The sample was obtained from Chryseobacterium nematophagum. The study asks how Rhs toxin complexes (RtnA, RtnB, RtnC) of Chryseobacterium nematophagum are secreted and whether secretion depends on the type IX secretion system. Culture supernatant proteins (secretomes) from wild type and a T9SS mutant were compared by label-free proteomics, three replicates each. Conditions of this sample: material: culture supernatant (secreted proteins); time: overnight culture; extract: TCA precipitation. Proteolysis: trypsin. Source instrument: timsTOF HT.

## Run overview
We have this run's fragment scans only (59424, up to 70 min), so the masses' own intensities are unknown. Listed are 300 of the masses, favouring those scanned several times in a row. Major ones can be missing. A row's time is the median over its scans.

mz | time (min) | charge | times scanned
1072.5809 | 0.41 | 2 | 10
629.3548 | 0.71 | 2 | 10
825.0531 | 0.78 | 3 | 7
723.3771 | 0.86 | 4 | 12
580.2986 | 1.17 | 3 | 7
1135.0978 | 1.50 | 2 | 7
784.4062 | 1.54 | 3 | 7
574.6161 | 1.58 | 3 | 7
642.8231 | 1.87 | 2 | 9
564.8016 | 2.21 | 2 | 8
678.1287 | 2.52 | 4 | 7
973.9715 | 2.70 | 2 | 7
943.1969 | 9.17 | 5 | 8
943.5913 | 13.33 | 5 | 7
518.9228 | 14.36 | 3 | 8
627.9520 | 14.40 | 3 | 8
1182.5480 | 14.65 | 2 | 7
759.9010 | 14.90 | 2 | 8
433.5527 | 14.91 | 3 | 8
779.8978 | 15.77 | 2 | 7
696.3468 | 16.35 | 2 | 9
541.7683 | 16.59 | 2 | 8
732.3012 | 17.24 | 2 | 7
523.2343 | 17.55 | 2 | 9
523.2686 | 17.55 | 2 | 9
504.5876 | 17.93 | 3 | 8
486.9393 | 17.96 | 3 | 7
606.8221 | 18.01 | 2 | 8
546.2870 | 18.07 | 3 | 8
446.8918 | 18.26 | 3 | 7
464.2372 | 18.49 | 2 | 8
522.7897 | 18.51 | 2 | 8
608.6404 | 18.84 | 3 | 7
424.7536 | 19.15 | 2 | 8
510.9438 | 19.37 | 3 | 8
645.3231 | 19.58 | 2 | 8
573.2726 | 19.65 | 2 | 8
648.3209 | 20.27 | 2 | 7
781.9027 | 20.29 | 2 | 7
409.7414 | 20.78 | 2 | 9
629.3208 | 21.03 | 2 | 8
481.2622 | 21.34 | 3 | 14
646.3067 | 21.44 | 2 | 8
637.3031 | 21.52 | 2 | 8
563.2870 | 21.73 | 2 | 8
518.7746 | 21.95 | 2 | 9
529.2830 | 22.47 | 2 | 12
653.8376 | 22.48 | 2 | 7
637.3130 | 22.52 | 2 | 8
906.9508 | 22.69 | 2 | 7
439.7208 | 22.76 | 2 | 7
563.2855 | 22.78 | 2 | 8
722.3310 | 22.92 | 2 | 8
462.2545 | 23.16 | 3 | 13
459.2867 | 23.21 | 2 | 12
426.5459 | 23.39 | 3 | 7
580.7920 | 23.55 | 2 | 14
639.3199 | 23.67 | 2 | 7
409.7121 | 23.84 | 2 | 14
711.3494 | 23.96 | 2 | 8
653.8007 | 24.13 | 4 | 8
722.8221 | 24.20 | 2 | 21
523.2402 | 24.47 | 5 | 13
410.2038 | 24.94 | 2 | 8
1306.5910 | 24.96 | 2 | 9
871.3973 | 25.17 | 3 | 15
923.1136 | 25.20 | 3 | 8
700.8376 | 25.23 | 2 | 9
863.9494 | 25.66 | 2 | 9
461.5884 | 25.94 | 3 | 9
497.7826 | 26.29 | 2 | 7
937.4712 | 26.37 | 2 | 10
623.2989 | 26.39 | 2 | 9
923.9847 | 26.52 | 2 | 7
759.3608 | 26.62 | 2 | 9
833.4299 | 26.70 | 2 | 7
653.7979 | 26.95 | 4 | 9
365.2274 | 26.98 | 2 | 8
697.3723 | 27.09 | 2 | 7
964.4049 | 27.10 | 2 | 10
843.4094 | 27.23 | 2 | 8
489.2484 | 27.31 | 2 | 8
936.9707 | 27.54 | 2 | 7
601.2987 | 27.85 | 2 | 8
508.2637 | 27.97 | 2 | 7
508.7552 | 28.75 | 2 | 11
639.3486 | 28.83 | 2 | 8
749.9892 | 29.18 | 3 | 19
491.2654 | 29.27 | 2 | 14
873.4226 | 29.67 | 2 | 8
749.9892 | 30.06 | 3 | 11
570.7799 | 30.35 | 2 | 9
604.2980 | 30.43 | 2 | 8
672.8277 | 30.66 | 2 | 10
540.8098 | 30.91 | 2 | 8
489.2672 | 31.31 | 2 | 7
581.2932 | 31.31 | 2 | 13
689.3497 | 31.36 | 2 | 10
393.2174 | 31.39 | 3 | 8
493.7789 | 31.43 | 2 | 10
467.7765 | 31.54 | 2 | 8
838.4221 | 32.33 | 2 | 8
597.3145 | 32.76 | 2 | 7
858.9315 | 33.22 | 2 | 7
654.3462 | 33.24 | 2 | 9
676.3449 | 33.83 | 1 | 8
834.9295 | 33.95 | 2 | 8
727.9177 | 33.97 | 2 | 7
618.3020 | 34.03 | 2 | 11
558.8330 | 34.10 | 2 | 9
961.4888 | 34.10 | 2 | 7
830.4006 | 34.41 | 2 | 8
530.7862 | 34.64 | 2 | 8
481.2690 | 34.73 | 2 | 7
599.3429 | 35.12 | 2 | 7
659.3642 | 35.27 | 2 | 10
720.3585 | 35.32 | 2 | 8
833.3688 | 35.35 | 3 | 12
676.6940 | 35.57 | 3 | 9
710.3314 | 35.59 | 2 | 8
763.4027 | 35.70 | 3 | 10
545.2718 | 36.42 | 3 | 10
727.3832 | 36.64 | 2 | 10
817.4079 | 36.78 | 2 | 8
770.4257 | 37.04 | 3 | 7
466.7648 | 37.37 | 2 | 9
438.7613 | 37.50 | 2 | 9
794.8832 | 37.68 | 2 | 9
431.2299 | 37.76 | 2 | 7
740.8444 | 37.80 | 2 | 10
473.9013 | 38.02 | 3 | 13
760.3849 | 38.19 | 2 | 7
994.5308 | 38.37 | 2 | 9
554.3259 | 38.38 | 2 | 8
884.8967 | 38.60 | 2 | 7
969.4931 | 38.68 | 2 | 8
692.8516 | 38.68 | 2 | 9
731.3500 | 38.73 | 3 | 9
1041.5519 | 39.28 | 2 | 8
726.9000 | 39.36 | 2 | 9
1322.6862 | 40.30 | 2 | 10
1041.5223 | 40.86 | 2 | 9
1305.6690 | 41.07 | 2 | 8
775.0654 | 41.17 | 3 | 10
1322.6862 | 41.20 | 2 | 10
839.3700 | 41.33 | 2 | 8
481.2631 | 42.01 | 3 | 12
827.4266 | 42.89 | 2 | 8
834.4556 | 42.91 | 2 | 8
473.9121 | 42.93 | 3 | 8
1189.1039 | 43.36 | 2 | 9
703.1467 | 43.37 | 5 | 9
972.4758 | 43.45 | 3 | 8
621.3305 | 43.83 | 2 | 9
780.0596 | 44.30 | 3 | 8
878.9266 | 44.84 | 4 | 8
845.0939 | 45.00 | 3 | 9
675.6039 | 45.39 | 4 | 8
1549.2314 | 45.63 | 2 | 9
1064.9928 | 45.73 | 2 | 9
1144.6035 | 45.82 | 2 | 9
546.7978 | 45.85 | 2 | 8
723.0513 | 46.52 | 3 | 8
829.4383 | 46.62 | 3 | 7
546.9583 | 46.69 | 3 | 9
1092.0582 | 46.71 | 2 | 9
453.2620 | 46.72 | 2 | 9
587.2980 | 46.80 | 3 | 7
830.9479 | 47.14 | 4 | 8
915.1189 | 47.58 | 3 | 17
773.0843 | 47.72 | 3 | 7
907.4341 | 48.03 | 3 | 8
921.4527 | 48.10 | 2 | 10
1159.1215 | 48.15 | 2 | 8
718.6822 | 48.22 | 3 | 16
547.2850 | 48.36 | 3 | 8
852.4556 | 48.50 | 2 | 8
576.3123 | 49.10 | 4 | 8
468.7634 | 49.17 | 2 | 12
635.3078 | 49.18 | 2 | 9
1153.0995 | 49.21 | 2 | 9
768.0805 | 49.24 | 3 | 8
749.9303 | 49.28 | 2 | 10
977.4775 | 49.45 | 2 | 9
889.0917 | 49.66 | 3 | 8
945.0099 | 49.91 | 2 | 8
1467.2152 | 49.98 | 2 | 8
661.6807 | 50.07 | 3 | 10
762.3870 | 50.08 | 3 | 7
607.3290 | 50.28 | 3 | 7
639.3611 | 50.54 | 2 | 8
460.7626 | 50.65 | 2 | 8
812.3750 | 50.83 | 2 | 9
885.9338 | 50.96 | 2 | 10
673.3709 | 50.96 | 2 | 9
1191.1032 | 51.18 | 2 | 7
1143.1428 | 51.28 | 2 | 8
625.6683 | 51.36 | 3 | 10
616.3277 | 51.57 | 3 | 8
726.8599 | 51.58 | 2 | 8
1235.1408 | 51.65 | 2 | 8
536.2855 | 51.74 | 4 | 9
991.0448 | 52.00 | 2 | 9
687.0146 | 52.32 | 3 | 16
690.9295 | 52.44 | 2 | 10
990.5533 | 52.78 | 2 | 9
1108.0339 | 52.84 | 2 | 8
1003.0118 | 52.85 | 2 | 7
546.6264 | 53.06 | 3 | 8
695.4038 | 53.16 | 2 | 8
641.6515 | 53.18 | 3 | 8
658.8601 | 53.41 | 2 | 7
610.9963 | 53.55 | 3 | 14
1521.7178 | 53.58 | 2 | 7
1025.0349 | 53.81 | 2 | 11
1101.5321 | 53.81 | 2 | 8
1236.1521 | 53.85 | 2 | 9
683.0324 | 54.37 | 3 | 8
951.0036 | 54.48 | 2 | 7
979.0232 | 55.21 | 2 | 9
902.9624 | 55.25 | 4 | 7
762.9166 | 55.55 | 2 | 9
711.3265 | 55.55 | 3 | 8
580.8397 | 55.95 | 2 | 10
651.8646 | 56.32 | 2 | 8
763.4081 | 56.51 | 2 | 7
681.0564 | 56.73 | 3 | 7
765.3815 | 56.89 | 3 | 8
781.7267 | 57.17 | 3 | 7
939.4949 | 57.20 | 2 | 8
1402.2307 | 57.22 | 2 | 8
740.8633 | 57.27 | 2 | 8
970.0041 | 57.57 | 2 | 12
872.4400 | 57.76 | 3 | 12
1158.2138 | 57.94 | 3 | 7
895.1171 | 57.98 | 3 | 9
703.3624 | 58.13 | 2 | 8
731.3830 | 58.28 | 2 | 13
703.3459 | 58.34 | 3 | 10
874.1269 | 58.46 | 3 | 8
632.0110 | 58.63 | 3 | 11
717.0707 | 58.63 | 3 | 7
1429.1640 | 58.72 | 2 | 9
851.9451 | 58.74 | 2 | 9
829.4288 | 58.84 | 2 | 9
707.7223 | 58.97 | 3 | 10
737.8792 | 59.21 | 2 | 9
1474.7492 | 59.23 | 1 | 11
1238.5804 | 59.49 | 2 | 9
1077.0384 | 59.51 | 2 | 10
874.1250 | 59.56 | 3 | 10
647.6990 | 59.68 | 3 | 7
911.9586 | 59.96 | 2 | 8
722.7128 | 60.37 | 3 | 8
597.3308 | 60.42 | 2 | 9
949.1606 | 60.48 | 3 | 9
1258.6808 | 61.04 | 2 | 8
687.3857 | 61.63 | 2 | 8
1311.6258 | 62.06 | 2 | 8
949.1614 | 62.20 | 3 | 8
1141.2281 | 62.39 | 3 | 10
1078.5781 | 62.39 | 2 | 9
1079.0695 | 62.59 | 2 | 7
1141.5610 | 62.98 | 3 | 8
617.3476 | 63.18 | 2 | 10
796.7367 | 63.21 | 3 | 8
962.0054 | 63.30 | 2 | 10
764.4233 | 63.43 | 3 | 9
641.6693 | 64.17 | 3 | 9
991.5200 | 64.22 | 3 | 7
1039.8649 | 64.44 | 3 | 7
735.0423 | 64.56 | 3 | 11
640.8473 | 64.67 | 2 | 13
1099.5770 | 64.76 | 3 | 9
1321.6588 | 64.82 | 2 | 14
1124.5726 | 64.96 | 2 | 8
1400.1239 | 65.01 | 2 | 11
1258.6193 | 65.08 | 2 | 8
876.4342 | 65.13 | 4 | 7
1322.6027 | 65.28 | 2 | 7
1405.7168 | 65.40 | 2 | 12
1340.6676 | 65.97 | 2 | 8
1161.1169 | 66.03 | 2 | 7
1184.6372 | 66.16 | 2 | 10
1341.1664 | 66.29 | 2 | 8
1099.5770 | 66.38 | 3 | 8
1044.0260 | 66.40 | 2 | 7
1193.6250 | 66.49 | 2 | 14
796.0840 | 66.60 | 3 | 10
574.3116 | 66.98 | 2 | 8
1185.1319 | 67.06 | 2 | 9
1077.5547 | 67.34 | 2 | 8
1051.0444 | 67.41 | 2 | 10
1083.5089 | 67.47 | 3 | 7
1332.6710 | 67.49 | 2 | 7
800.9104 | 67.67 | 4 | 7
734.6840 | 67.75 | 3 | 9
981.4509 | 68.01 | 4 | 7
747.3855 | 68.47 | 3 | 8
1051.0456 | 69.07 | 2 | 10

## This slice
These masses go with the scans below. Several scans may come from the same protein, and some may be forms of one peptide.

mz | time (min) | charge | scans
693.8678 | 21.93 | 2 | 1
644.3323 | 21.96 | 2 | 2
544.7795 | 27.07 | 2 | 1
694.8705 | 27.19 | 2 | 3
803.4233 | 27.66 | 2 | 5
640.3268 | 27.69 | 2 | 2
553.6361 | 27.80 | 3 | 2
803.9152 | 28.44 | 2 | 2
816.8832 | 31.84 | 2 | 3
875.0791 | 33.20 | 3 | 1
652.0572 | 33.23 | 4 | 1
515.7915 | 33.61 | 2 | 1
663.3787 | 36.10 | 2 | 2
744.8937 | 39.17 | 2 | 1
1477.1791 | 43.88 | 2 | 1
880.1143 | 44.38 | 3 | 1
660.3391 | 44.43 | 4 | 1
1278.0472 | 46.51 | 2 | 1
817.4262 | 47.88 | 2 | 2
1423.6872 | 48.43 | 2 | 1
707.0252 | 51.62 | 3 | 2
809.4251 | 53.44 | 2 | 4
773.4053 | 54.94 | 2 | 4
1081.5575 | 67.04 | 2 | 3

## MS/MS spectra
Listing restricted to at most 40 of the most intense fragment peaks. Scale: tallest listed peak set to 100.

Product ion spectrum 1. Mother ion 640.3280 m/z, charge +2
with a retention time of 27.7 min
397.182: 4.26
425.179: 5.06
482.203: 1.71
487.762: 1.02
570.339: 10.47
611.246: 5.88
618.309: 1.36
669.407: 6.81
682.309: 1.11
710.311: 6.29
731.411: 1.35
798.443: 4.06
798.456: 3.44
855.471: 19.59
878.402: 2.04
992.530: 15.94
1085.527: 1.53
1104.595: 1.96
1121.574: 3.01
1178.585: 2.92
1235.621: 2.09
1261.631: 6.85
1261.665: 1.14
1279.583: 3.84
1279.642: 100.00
Candidate sequences:
#1 TGEHGEVPAVQR - firm
Source protein: Aconitate hydratase A (D1632_00970, A0A3M7LEP3)
Assignments:
a4+: 397.182
b4+: 425.179
b5+: 482.203
y9-H2O++: 487.762
y5+: 570.339
b6+: 611.246
y6+: 669.407
b7+: 710.311
y7+: 798.443
y8+: 855.471
b9+: 878.402
y9+: 992.530
y10+: 1121.574
y11+: 1178.585
precursor+: 1279.642

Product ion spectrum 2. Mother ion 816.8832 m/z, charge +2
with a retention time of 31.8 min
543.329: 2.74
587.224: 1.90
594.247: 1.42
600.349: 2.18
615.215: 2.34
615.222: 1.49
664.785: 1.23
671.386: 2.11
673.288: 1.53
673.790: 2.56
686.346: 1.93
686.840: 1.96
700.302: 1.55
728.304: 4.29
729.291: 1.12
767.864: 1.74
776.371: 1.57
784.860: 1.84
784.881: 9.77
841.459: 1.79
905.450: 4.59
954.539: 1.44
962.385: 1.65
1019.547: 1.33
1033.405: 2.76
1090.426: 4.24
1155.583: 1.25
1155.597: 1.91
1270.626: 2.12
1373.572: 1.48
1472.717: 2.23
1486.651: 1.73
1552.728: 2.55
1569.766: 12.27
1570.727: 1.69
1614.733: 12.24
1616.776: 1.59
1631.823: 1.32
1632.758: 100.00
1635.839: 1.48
Candidate sequences:
#1 C(cam)TTDHISM(ox)AGPWLK - firm
Source protein: Aconitate hydratase A (D1632_00970, A0A3M7LEP3)
Assignments:
y4+: 543.329
a5+: 587.224
b11++: 594.247
y5+: 600.349
b5+: 615.222
y6+: 671.386
y12++: 686.346
b6+: 728.304
precursor-CH4SO++: 784.881
y8-CH4SO+: 841.459
y8+: 905.450
y9-CH4SO+: 954.539
b8+: 962.385
b9+: 1033.405
b10+: 1090.426
y10+: 1155.597
y11+: 1270.626
b12+: 1373.572
y13+: 1472.717
b13+: 1486.651
precursor+: 1632.758

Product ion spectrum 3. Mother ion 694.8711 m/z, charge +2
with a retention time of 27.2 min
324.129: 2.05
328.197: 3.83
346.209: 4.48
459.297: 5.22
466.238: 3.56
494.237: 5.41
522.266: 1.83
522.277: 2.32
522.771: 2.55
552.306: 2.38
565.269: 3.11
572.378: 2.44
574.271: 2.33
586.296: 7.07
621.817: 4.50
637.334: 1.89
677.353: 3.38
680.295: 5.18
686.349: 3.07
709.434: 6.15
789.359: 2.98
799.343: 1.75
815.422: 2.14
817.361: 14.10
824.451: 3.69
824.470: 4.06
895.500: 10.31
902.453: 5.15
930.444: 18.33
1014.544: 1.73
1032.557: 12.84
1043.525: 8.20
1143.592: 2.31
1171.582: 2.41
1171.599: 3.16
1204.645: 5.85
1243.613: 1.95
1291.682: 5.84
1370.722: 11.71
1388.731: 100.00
Candidate sequences:
#1 PSTAHADHLIQAK - firm
Source protein: Aconitate hydratase A (D1632_00970, A0A3M7LEP3)
Assignments:
internal HAD: 324.129
y3-H2O+: 328.197
y3+: 346.209
y4+: 459.297
b5+: 494.237
b10++: 522.266
y10++: 552.306
b6+: 565.269
y5+: 572.378
b11++: 586.296
b12++: 621.817
y12-H2O++: 637.334
b7+: 680.295
precursor-NH3++: 686.349
y6+: 709.434
b8-H2O+: 799.343
b8+: 817.361
y7+: 824.470
y8+: 895.500
a9+: 902.453
b9+: 930.444
y9-H2O+: 1014.544
y9+: 1032.557
b10+: 1043.525
a11+: 1143.592
b11+: 1171.582
y11+: 1204.645
y12+: 1291.682
precursor+: 1388.731

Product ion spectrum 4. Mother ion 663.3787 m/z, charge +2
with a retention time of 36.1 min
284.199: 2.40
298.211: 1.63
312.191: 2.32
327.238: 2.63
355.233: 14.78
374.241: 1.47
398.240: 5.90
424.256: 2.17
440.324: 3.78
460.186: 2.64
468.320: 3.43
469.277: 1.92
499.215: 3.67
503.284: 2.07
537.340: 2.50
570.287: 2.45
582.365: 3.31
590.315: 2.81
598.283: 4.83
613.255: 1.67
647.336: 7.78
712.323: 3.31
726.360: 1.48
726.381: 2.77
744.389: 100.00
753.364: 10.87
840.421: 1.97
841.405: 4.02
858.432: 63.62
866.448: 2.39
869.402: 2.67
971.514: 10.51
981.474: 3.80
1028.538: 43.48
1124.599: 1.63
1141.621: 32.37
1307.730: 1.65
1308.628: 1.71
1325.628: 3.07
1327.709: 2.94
Candidate sequences:
#1 AILGINPGSEQVK - firm
Source protein: Aconitate hydratase A (D1632_00970, A0A3M7LEP3)
Assignments:
internal ILG: 284.199
b3+: 298.211
a4+: 327.238
b4+: 355.233
y3+: 374.241
internal LGIN: 398.240
a5+: 440.324
b5+: 468.320
internal PGSEQ: 499.215
y4+: 503.284
b6+: 582.365
y5+: 590.315
internal PGSEQV: 598.283
y6+: 647.336
y7-H2O+: 726.381
y7+: 744.389
y8-H2O+: 840.421
y8-NH3+: 841.405
y8+: 858.432
y9+: 971.514
y10+: 1028.538
y11-NH3+: 1124.599
y11+: 1141.621

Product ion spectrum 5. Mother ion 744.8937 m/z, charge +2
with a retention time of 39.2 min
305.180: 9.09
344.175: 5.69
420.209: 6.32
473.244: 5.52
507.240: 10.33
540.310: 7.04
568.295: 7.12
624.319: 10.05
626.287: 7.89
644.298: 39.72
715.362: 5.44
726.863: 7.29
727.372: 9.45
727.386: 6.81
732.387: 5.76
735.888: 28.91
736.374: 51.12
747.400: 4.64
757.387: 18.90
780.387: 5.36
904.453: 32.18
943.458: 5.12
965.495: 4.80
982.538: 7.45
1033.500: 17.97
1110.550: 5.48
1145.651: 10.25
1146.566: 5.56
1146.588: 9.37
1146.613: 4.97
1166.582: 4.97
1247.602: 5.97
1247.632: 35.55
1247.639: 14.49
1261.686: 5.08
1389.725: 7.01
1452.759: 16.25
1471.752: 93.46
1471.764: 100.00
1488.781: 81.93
Candidate sequences:
#1 QLTLEFIHSDGTK - firm
Source protein: Aconitate hydratase A (D1632_00970, A0A3M7LEP3)
Assignments:
y3+: 305.180
y4+: 420.209
y5+: 507.240
b5-NH3+: 568.295
y11++: 624.319
y6-H2O+: 626.287
y6+: 644.298
b6-NH3+: 715.362
b6+: 732.387
precursor-H2O++: 735.888
precursor-NH3++: 736.374
y7+: 757.387
y8+: 904.453
b8-NH3+: 965.495
b8+: 982.538
y9+: 1033.500
y10+: 1146.588
b10-H2O+: 1166.582
y11+: 1247.632
precursor+: 1488.781

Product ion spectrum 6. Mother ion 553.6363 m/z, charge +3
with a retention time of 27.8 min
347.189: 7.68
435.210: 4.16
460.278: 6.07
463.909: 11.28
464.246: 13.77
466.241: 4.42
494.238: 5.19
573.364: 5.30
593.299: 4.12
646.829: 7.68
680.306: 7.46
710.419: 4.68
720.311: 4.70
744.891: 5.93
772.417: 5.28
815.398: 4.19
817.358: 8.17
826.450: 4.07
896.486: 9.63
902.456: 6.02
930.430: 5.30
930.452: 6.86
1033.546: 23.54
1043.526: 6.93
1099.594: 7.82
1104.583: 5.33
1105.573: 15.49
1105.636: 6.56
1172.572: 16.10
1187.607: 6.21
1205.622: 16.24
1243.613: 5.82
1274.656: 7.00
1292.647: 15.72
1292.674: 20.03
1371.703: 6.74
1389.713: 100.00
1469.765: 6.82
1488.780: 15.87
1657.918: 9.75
Candidate sequences:
#1 VAVPSTAHADHLIQ(deam)AK - good
Source protein: Aconitate hydratase A (D1632_00970, A0A3M7LEP3)
Assignments:
y3+: 347.189
y4+: 460.278
y13+++: 463.909
y13+++ M+1: 464.246
b10-H2O++: 466.241
internal PSTAH: 494.238
y5+: 573.364
y12++: 646.829
y6+: 710.419
y14++: 744.891
y8+: 896.486
y9+: 1033.546
y10+: 1104.583
y11-H2O+: 1187.607
y11+: 1205.622
y12-H2O+: 1274.656
y12+: 1292.647
y13-H2O+: 1371.703
y13+: 1389.713
y14+: 1488.780

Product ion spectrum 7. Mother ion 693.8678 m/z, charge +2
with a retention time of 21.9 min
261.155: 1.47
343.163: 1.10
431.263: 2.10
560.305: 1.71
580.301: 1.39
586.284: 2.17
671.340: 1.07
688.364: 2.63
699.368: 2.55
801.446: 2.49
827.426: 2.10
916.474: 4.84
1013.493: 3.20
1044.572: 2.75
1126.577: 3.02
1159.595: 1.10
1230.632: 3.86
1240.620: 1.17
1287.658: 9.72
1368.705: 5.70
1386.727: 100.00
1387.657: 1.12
Candidate sequences:
#1 VGADKDLQEGINK - firm
Source protein: Aconitate hydratase A (D1632_00970, A0A3M7LEP3)
Assignments:
y2+: 261.155
b4+: 343.163
y4+: 431.263
y5+: 560.305
y10++: 580.301
b6+: 586.284
y6-NH3+: 671.340
y6+: 688.364
b7+: 699.368
y7+: 801.446
b8+: 827.426
y8+: 916.474
b10+: 1013.493
y9+: 1044.572
b11+: 1126.577
y10+: 1159.595
y11+: 1230.632
b12+: 1240.620
y12+: 1287.658
precursor+: 1386.727

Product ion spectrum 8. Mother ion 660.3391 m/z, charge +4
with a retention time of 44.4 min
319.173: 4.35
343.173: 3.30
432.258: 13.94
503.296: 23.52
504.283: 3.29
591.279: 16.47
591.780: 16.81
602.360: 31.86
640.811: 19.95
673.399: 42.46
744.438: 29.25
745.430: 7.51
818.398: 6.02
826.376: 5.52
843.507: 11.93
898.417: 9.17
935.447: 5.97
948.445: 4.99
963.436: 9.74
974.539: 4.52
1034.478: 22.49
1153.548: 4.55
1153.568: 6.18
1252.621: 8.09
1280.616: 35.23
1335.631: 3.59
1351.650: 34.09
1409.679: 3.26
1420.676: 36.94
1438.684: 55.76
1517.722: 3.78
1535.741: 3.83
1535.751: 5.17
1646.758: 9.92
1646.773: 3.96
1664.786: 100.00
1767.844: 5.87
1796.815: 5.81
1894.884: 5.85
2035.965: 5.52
Candidate sequences:
#1 RADGNPNTHAFVASPEMVAAVAISGR - firm
Source protein: Aconitate hydratase A (D1632_00970, A0A3M7LEP3)
Assignments:
y3+: 319.173
b3+: 343.173
y4+: 432.258
y5+: 503.296
b11++: 591.279
b11++ M+1: 591.780
y6+: 602.360
b12++: 640.811
y7+: 673.399
y8+: 744.438
b8+: 826.376
y9+: 843.507
b17++: 898.417
a9+: 935.447
b9+: 963.436
y10+: 974.539
b10+: 1034.478
a12+: 1252.621
b12+: 1280.616
b13+: 1351.650
b14-H2O+: 1420.676
b14+: 1438.684
b15-H2O+: 1517.722
b15+: 1535.741
b16-H2O+: 1646.773
b16+: 1664.786
b18+: 1894.884

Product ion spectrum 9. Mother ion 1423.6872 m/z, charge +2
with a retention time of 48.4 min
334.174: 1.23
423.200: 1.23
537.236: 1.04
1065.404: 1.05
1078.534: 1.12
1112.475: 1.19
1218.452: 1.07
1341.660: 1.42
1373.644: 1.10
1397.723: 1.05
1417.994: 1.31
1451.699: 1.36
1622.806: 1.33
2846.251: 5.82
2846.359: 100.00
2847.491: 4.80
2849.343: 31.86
Candidate sequences:
#1 GHLDNISNNM(ox)LIGAVNAFNMETNNVK - tentative
Source protein: Aconitate hydratase A (D1632_00970, A0A3M7LEP3), if the peptide is right
Assignments:
b4+: 423.200
b5+: 537.236
b10+: 1112.475
y13+: 1451.699
precursor+: 2846.359

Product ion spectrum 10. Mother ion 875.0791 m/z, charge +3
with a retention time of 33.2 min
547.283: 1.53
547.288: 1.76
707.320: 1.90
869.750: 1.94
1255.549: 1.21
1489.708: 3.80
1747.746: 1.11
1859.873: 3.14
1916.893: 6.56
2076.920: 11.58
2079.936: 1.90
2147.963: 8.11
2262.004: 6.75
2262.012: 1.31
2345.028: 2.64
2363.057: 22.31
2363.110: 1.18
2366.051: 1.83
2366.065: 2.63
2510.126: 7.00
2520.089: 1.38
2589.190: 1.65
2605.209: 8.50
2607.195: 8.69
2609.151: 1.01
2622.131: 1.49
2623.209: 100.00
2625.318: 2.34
Candidate sequences:
#1 IFTNAC(cam)GPC(cam)IGQWDREGAEKGEK - good
Source protein: Aconitate hydratase A (D1632_00970, A0A3M7LEP3)
Assignments:
b5+: 547.288
b6+: 707.320
y13+: 1489.708
y16+: 1859.873
y17+: 1916.893
y18+: 2076.920
y19+: 2147.963
y20+: 2262.004
y21-H2O+: 2345.028
y21+: 2363.057
y22+: 2510.126
precursor+: 2623.209

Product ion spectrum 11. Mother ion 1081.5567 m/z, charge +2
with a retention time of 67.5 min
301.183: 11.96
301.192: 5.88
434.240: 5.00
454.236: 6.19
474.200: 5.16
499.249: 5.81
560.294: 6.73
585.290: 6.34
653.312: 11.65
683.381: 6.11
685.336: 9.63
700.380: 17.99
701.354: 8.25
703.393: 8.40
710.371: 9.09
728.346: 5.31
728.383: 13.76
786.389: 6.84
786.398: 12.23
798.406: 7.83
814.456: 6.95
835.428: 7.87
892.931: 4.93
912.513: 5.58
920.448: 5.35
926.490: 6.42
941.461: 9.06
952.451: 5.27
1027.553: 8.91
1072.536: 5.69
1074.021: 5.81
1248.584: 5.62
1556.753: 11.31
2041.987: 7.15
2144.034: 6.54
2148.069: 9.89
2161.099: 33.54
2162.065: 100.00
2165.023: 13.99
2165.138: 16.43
Candidate sequences:
#1 ILEDDVINFLDLDQFAPGK - tentative
Source protein: Aconitate hydratase A (D1632_00970, A0A3M7LEP3), if the peptide is right
Assignments:
y3+: 301.183
b6+: 685.336
precursor-H2O++: 1072.536

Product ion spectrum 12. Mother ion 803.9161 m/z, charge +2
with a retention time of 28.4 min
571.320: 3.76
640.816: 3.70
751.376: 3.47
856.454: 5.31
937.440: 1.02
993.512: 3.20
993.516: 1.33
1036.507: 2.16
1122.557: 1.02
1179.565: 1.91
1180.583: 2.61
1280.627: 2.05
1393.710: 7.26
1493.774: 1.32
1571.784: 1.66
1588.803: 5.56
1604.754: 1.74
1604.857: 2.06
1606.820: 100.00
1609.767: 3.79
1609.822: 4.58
Candidate sequences:
#1 NVLTGEHGEVPAVQ(deam)R - good
Source protein: Aconitate hydratase A (D1632_00970, A0A3M7LEP3)
Assignments:
y5+: 571.320
y12++: 640.816
b7+: 751.376
y8+: 856.454
b9+: 937.440
y9+: 993.512
b10+: 1036.507
y10+: 1122.557
y12+: 1280.627
y13+: 1393.710
precursor+: 1606.820

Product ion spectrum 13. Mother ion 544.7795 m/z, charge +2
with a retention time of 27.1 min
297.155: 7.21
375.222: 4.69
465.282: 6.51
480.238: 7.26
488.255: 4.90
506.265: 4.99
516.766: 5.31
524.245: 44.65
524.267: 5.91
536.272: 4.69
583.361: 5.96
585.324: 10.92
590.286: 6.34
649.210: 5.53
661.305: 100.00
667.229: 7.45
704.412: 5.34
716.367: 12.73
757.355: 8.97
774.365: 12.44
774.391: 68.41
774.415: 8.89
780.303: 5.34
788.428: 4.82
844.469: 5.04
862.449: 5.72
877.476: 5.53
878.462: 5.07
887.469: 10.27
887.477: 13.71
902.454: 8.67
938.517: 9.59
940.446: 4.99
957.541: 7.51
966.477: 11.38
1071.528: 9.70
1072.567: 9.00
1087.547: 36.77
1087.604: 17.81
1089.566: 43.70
Candidate sequences:
#1 NSIIHSFN(deam)R - good
Source protein: Aconitate hydratase A (D1632_00970, A0A3M7LEP3)
Assignments:
b3-H2O+: 297.155
y4+: 524.245
precursor-NH3++: 536.272
y5+: 661.305
y6-NH3+: 757.355
y6+: 774.391
y7+: 887.477

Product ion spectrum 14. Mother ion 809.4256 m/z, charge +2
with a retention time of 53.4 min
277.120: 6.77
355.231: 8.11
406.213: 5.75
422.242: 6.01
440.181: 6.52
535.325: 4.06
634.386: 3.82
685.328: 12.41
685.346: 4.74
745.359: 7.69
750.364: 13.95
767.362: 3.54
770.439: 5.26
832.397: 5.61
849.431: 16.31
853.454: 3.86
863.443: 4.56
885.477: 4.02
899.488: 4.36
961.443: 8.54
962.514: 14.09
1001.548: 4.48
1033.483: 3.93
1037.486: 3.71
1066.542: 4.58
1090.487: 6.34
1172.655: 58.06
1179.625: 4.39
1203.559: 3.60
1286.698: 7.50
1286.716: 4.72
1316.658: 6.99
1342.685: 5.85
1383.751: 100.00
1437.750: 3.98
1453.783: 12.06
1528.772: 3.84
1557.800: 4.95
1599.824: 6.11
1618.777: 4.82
Candidate sequences:
#1 YAPNPLLVNMVMAGK - firm
Source protein: 3-hydroxybutyryl-CoA dehydrogenase (D1631_12570, A0A3M7THE1)
Assignments:
y4+: 406.213
internal PNPL: 422.242
internal PNPLL: 535.325
y7+: 750.364
y8+: 849.431
y9+: 962.514
y11+: 1172.655
y12+: 1286.698
y13+: 1383.751
y14-NH3+: 1437.750
Likely co-fragmented peptide: FEYLDVDSINKLY [z=2] - b2+ 277.120, b3+ 440.181, b6+ 767.362, y9+ 1066.542, y10+ 1179.625, y11+ 1342.685

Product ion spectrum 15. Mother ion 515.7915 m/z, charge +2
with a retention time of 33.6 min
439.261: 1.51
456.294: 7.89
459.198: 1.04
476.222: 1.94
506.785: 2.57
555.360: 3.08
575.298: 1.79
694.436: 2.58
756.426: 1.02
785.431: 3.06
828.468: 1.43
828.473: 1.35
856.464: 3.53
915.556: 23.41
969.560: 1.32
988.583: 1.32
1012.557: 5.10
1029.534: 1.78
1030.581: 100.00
Candidate sequences: unidentified

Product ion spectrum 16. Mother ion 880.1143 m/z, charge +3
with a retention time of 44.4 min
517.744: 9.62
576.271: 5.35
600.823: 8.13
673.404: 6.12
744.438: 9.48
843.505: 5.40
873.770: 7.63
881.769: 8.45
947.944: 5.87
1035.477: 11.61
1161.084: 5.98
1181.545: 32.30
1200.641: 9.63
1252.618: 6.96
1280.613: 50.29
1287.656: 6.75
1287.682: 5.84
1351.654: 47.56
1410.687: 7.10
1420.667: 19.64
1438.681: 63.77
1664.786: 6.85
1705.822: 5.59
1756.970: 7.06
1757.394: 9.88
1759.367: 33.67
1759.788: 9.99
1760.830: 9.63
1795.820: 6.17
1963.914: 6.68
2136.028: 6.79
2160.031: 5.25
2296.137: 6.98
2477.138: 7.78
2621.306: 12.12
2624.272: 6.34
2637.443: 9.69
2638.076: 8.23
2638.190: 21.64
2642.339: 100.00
Same neutral mass as scan 8, at another charge and at about the same time. Recurring here: that scan's b12+, b13+, b14+, b16+, y7+, y8+ and y9+.
Candidate sequences:
#1 RADGNPNTHAFVASPEMVAAVAISGR - good
Source protein: Aconitate hydratase A (D1632_00970, A0A3M7LEP3)
Assignments:
b10++: 517.744
y12++: 600.823
y7+: 673.404
y8+: 744.438
y9+: 843.505
b18++: 947.944
b11+: 1181.545
y12+: 1200.641
a12+: 1252.618
b12+: 1280.613
y13+: 1287.682
b13+: 1351.654
a14+: 1410.687
b14-H2O+: 1420.667
b14+: 1438.681
b16+: 1664.786
b17+: 1795.820
b21+: 2136.028
y23+: 2296.137

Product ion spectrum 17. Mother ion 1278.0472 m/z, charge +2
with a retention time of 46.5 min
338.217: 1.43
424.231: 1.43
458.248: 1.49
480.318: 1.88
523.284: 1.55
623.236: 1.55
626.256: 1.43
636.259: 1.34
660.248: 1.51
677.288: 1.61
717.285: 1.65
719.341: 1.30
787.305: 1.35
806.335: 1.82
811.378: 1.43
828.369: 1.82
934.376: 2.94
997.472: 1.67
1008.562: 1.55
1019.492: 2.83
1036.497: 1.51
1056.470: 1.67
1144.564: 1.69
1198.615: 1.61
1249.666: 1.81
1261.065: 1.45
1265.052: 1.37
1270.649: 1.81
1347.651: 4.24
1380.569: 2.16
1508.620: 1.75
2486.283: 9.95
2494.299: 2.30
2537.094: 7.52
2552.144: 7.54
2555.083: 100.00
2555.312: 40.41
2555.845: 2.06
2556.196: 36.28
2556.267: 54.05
Candidate sequences:
#1 GTIC(cam)NMGAEIGATTSTFGYDDSMR - tentative
Source protein: Aconitate hydratase A (D1632_00970, A0A3M7LEP3), if the peptide is right
Assignments:
y5+: 623.236
b6-NH3+: 660.248
b6+: 677.288
y15++: 811.378
b9+: 934.376
y12+: 1380.569
y14+: 1508.620
precursor+: 2555.083

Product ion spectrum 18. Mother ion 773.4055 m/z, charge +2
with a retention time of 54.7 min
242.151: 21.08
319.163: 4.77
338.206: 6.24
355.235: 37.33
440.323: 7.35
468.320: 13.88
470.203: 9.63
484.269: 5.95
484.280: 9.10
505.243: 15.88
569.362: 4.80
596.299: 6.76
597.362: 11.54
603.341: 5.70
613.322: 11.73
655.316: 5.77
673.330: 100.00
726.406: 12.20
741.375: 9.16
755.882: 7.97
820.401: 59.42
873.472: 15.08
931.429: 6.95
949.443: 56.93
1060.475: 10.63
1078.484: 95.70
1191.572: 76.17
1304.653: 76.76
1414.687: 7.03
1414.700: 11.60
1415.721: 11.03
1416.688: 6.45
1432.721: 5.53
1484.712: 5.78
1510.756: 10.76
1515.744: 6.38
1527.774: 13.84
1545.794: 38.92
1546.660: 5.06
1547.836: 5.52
Candidate sequences:
#1 LQLLEEFPAWDGK - firm
Source protein: Aconitate hydratase A (D1632_00970, A0A3M7LEP3)
Assignments:
b2+: 242.151
y3+: 319.163
b3-NH3+: 338.206
b3+: 355.235
a4+: 440.323
b4+: 468.320
internal PAWD: 470.203
internal QLLE: 484.280
y4+: 505.243
b5+: 597.362
y6-H2O+: 655.316
y6+: 673.330
b6+: 726.406
y7+: 820.401
b7+: 873.472
y8-H2O+: 931.429
y8+: 949.443
y9-H2O+: 1060.475
y9+: 1078.484
y10+: 1191.572
y11+: 1304.653
y12-H2O+: 1414.700
y12+: 1432.721
precursor+: 1545.794

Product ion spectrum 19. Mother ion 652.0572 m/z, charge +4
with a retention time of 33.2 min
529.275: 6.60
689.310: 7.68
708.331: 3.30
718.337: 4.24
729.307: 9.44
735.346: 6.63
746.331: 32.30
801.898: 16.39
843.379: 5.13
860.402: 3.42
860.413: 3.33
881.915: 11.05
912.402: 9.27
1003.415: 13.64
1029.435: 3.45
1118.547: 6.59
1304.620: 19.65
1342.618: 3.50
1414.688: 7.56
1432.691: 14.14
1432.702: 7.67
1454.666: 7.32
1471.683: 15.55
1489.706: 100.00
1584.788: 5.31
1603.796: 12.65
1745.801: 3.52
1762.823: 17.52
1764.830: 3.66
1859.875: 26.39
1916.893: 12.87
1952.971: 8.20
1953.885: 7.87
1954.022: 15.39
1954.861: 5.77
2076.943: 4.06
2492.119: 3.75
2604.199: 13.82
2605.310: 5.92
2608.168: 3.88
Candidate sequences:
#1 IFT(-h2o)NAC(cam)GPC(cam)IGQWDREGAEKGEK - speculative
Source protein: Aconitate hydratase A (D1632_00970, A0A3M7LEP3), if the peptide is right
Assignments:
b5+: 529.275
b6+: 689.310
y12-NH3++: 708.331
a7+: 718.337
b7-NH3+: 729.307
b7+: 746.331
y14++: 801.898
b8+: 843.379
y15++: 881.915
b9+: 1003.415
y10+: 1118.547
y11+: 1304.620
y12+: 1432.691
y13+: 1489.706
y14-H2O+: 1584.788
y15-NH3+: 1745.801
y15+: 1762.823
y16+: 1859.875
y17+: 1916.893
y18+: 2076.943
y22+: 2492.119

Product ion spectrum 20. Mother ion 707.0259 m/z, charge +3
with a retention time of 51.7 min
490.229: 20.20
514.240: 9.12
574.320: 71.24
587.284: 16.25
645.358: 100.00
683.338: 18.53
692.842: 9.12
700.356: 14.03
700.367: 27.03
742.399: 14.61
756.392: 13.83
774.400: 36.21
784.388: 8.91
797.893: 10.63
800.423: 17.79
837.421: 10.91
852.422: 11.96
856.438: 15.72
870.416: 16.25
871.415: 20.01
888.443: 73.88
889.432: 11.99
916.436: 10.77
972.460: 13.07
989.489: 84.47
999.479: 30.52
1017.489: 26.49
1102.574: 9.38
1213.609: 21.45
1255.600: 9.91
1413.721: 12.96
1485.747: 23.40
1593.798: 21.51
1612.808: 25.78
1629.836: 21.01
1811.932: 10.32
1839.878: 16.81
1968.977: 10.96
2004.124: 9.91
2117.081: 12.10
Candidate sequences:
#1 LDFNPITDTLTNEAGEQIK - firm
Source protein: Aconitate hydratase A (D1632_00970, A0A3M7LEP3)
Assignments:
b4+: 490.229
y5+: 574.320
b5+: 587.284
y6+: 645.358
b6-NH3+: 683.338
b6+: 700.367
y7-H2O+: 756.392
y7+: 774.400
b7-NH3+: 784.388
y8-NH3+: 871.415
y8+: 888.443
b8+: 916.436
y9-NH3+: 972.460
y9+: 989.489
b9-H2O+: 999.479
b9+: 1017.489
y10+: 1102.574
b11-H2O+: 1213.609
y15-NH3+: 1612.808
y15+: 1629.836

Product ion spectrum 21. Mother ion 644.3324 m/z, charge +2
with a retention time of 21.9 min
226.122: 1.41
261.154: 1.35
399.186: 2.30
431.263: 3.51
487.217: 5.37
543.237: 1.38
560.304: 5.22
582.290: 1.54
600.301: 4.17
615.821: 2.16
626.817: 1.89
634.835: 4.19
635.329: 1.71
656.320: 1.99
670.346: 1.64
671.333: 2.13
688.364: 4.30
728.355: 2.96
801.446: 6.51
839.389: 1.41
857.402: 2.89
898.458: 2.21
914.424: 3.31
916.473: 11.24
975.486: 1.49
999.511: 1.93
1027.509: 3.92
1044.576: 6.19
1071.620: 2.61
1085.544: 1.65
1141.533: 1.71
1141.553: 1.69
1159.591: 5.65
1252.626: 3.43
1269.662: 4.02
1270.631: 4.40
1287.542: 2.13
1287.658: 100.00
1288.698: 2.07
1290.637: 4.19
Compared with scan 7, this peptide measures about 99.07 Da lighter. The peaks in common include that scan's y2+, y4+, y5+, y6+, y7+, y8+, y9+ and y10+. Shifted by that mass: scan 7's b6+ to 487.217 (b5+ here), b7+ to 600.301 (b6+ here), b8+ to 728.355 (b7+ here), b10+ to 914.424 (b9+ here), b11+ to 1027.509 (b10+ here).
Candidate sequences:
#1 GADKDLQEGINK - firm
Source protein: Aconitate hydratase A (D1632_00970, A0A3M7LEP3)
Assignments:
y2+: 261.154
y4+: 431.263
b5+: 487.217
y5+: 560.304
b6-H2O+: 582.290
b6+: 600.301
y11++: 615.821
precursor-H2O++: 635.329
y6-H2O+: 670.346
y6-NH3+: 671.333
y6+: 688.364
b7+: 728.355
y7+: 801.446
b8-H2O+: 839.389
b8+: 857.402
y8-H2O+: 898.458
b9+: 914.424
y8+: 916.473
a10+: 999.511
b10+: 1027.509
y9+: 1044.576
b11+: 1141.553
y10+: 1159.591
precursor+: 1287.658

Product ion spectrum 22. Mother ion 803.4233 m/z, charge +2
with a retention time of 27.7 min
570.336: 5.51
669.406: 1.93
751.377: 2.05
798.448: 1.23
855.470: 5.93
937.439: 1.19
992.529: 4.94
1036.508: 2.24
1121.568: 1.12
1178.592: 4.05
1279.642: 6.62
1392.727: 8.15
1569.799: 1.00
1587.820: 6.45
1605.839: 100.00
Compared with scan 12, this peptide measures about 0.99 Da lighter. Recurring here: scan 12's b7+, b9+ and b10+. Moved by the same mass: that scan's y5+ to 570.336, y8+ to 855.470, y9+ to 992.529, y10+ to 1121.568, y12+ to 1279.642.
Candidate sequences:
#1 NVLTGEHGEVPAVQR - firm
Source protein: Aconitate hydratase A (D1632_00970, A0A3M7LEP3)
Assignments:
y5+: 570.336
y6+: 669.406
b7+: 751.377
y7+: 798.448
y8+: 855.470
b9+: 937.439
y9+: 992.529
b10+: 1036.508
y10+: 1121.568
y11+: 1178.592
y12+: 1279.642
y13+: 1392.727
precursor+: 1605.839

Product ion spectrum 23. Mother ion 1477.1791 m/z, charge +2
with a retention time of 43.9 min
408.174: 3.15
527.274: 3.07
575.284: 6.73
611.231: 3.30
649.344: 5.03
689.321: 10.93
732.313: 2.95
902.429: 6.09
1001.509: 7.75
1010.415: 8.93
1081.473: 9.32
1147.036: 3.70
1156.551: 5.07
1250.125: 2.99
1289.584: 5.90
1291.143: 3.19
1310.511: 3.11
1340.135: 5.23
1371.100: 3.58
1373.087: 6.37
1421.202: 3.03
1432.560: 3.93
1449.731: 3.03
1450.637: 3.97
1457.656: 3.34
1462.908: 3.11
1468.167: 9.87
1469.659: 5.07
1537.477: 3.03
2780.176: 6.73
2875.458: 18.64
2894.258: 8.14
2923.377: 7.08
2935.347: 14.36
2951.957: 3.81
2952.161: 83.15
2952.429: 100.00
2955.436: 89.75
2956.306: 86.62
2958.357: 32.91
Candidate sequences:
#1 GFAVGDNGYQ(deam)APSEDGSSVIVNVNPTSDR - tentative
#2 GFAVGDN(deam)GYQAPSEDGSSVIVNVNPTSDR - speculative
Source protein: Aconitate hydratase A (D1632_00970, A0A3M7LEP3), if the peptide is right
Assignments, assuming the first:
y5+: 575.284
y6+: 689.321
y8+: 902.429
y9+: 1001.509
b10+: 1010.415
b11+: 1081.473
y22++: 1147.036
precursor-H2O++: 1468.167

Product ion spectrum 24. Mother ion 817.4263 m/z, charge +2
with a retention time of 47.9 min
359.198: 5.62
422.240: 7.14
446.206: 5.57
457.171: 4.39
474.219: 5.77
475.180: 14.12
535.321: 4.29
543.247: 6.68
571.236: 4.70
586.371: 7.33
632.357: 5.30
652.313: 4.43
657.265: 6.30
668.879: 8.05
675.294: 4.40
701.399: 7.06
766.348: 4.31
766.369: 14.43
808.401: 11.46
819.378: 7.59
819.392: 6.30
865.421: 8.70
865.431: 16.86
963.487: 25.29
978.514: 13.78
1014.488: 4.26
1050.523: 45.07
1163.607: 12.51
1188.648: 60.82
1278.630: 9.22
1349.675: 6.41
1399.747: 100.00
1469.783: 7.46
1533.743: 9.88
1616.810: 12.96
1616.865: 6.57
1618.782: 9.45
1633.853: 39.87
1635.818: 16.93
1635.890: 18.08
Compared with scan 14, this peptide measures about 16.00 Da heavier. Shifted by that mass: scan 14's y7+ to 766.348, y8+ to 865.431, y9+ to 978.514, y11+ to 1188.648, y13+ to 1399.747.
Candidate sequences:
#1 YAPNPLLVNMVM(ox)AGK - tentative
#2 YAPNPLLVNM(ox)VMAGK - tentative
Source protein: 3-hydroxybutyryl-CoA dehydrogenase (D1631_12570, A0A3M7THE1)
Assignments, assuming the first:
internal PNPL: 422.240
b4+: 446.206
internal PNPLL: 535.321
b5+: 543.247
y6+: 652.313
y7+: 766.348
y8+: 865.431
y9+: 978.514
y11+: 1188.648
y13+: 1399.747
precursor+: 1633.853

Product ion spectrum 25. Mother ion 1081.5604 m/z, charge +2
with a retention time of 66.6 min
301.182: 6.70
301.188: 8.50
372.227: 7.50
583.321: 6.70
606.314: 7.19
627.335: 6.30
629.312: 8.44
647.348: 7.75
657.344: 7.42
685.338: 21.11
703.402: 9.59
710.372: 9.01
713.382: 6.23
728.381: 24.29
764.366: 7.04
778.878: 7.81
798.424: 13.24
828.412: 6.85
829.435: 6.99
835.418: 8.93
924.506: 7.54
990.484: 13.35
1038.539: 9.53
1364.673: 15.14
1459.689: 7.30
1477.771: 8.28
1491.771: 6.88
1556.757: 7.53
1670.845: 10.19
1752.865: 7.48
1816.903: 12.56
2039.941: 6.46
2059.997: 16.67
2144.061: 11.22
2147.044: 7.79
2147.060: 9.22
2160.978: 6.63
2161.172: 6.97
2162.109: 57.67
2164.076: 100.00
Candidate sequences:
#1 ILEDDVINFLDLDQFAPGK - good
Source protein: Aconitate hydratase A (D1632_00970, A0A3M7LEP3)
Assignments:
y3+: 301.188
y4+: 372.227
y6+: 647.348
a6+: 657.344
b6+: 685.338
b7+: 798.424
y9+: 990.484
y12+: 1364.673
y13+: 1477.771
precursor+: 2162.109

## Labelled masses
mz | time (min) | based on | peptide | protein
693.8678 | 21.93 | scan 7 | VGADKDLQEGINK | Aconitate hydratase A (A0A3M7LEP3)
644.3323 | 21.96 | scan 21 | GADKDLQEGINK | Aconitate hydratase A (A0A3M7LEP3)
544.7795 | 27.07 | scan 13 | NSIIHSFN(deam)R | Aconitate hydratase A (A0A3M7LEP3)
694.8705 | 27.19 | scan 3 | PSTAHADHLIQAK | Aconitate hydratase A (A0A3M7LEP3)
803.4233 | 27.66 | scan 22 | NVLTGEHGEVPAVQR | Aconitate hydratase A (A0A3M7LEP3)
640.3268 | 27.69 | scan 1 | TGEHGEVPAVQR | Aconitate hydratase A (A0A3M7LEP3)
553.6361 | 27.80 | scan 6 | VAVPSTAHADHLIQ(deam)AK | Aconitate hydratase A (A0A3M7LEP3)
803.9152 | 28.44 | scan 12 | NVLTGEHGEVPAVQ(deam)R | Aconitate hydratase A (A0A3M7LEP3)
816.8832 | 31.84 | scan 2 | C(cam)TTDHISM(ox)AGPWLK | Aconitate hydratase A (A0A3M7LEP3)
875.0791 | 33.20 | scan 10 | IFTNAC(cam)GPC(cam)IGQWDREGAEKGEK | Aconitate hydratase A (A0A3M7LEP3)
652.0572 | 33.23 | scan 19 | IFT(-h2o)NAC(cam)GPC(cam)IGQWDREGAEKGEK (only a guess) | Aconitate hydratase A (A0A3M7LEP3), if the peptide is right
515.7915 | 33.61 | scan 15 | not assigned | -
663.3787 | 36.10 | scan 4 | AILGINPGSEQVK | Aconitate hydratase A (A0A3M7LEP3)
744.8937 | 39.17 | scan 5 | QLTLEFIHSDGTK | Aconitate hydratase A (A0A3M7LEP3)
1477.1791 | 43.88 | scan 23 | GFAVGDNGYQ(deam)APSEDGSSVIVNVNPTSDR (only a guess) | Aconitate hydratase A (A0A3M7LEP3), if the peptide is right
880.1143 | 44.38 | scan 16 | RADGNPNTHAFVASPEMVAAVAISGR | Aconitate hydratase A (A0A3M7LEP3)
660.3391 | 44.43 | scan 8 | RADGNPNTHAFVASPEMVAAVAISGR | Aconitate hydratase A (A0A3M7LEP3)
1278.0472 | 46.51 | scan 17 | GTIC(cam)NMGAEIGATTSTFGYDDSMR (uncertain) | Aconitate hydratase A (A0A3M7LEP3), if the peptide is right
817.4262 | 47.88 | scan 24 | YAPNPLLVNMVM(ox)AGK (site uncertain) | 3-hydroxybutyryl-CoA dehydrogenase (A0A3M7THE1)
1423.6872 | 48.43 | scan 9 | GHLDNISNNM(ox)LIGAVNAFNMETNNVK (uncertain) | Aconitate hydratase A (A0A3M7LEP3), if the peptide is right
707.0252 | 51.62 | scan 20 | LDFNPITDTLTNEAGEQIK | Aconitate hydratase A (A0A3M7LEP3)
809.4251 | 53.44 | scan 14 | YAPNPLLVNMVMAGK | 3-hydroxybutyryl-CoA dehydrogenase (A0A3M7THE1)
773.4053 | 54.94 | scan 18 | LQLLEEFPAWDGK | Aconitate hydratase A (A0A3M7LEP3)
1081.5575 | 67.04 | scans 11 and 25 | ILEDDVINFLDLDQFAPGK | Aconitate hydratase A (A0A3M7LEP3)

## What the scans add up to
- Scans 1, 2, 3, 4, 5, 6, 7, 8, 10, 12, 13, 16, 18, 20, 21, 22 and 25: 15 peptides of Aconitate hydratase A (D1632_00970, A0A3M7LEP3). These scans cover residues 86-114, 386-398, 418-449, 454-498, 540-552, 567-580, 609-623 and 693-724 of its 756 residues. Scans 9, 11, 17, 19 and 23 may belong here too.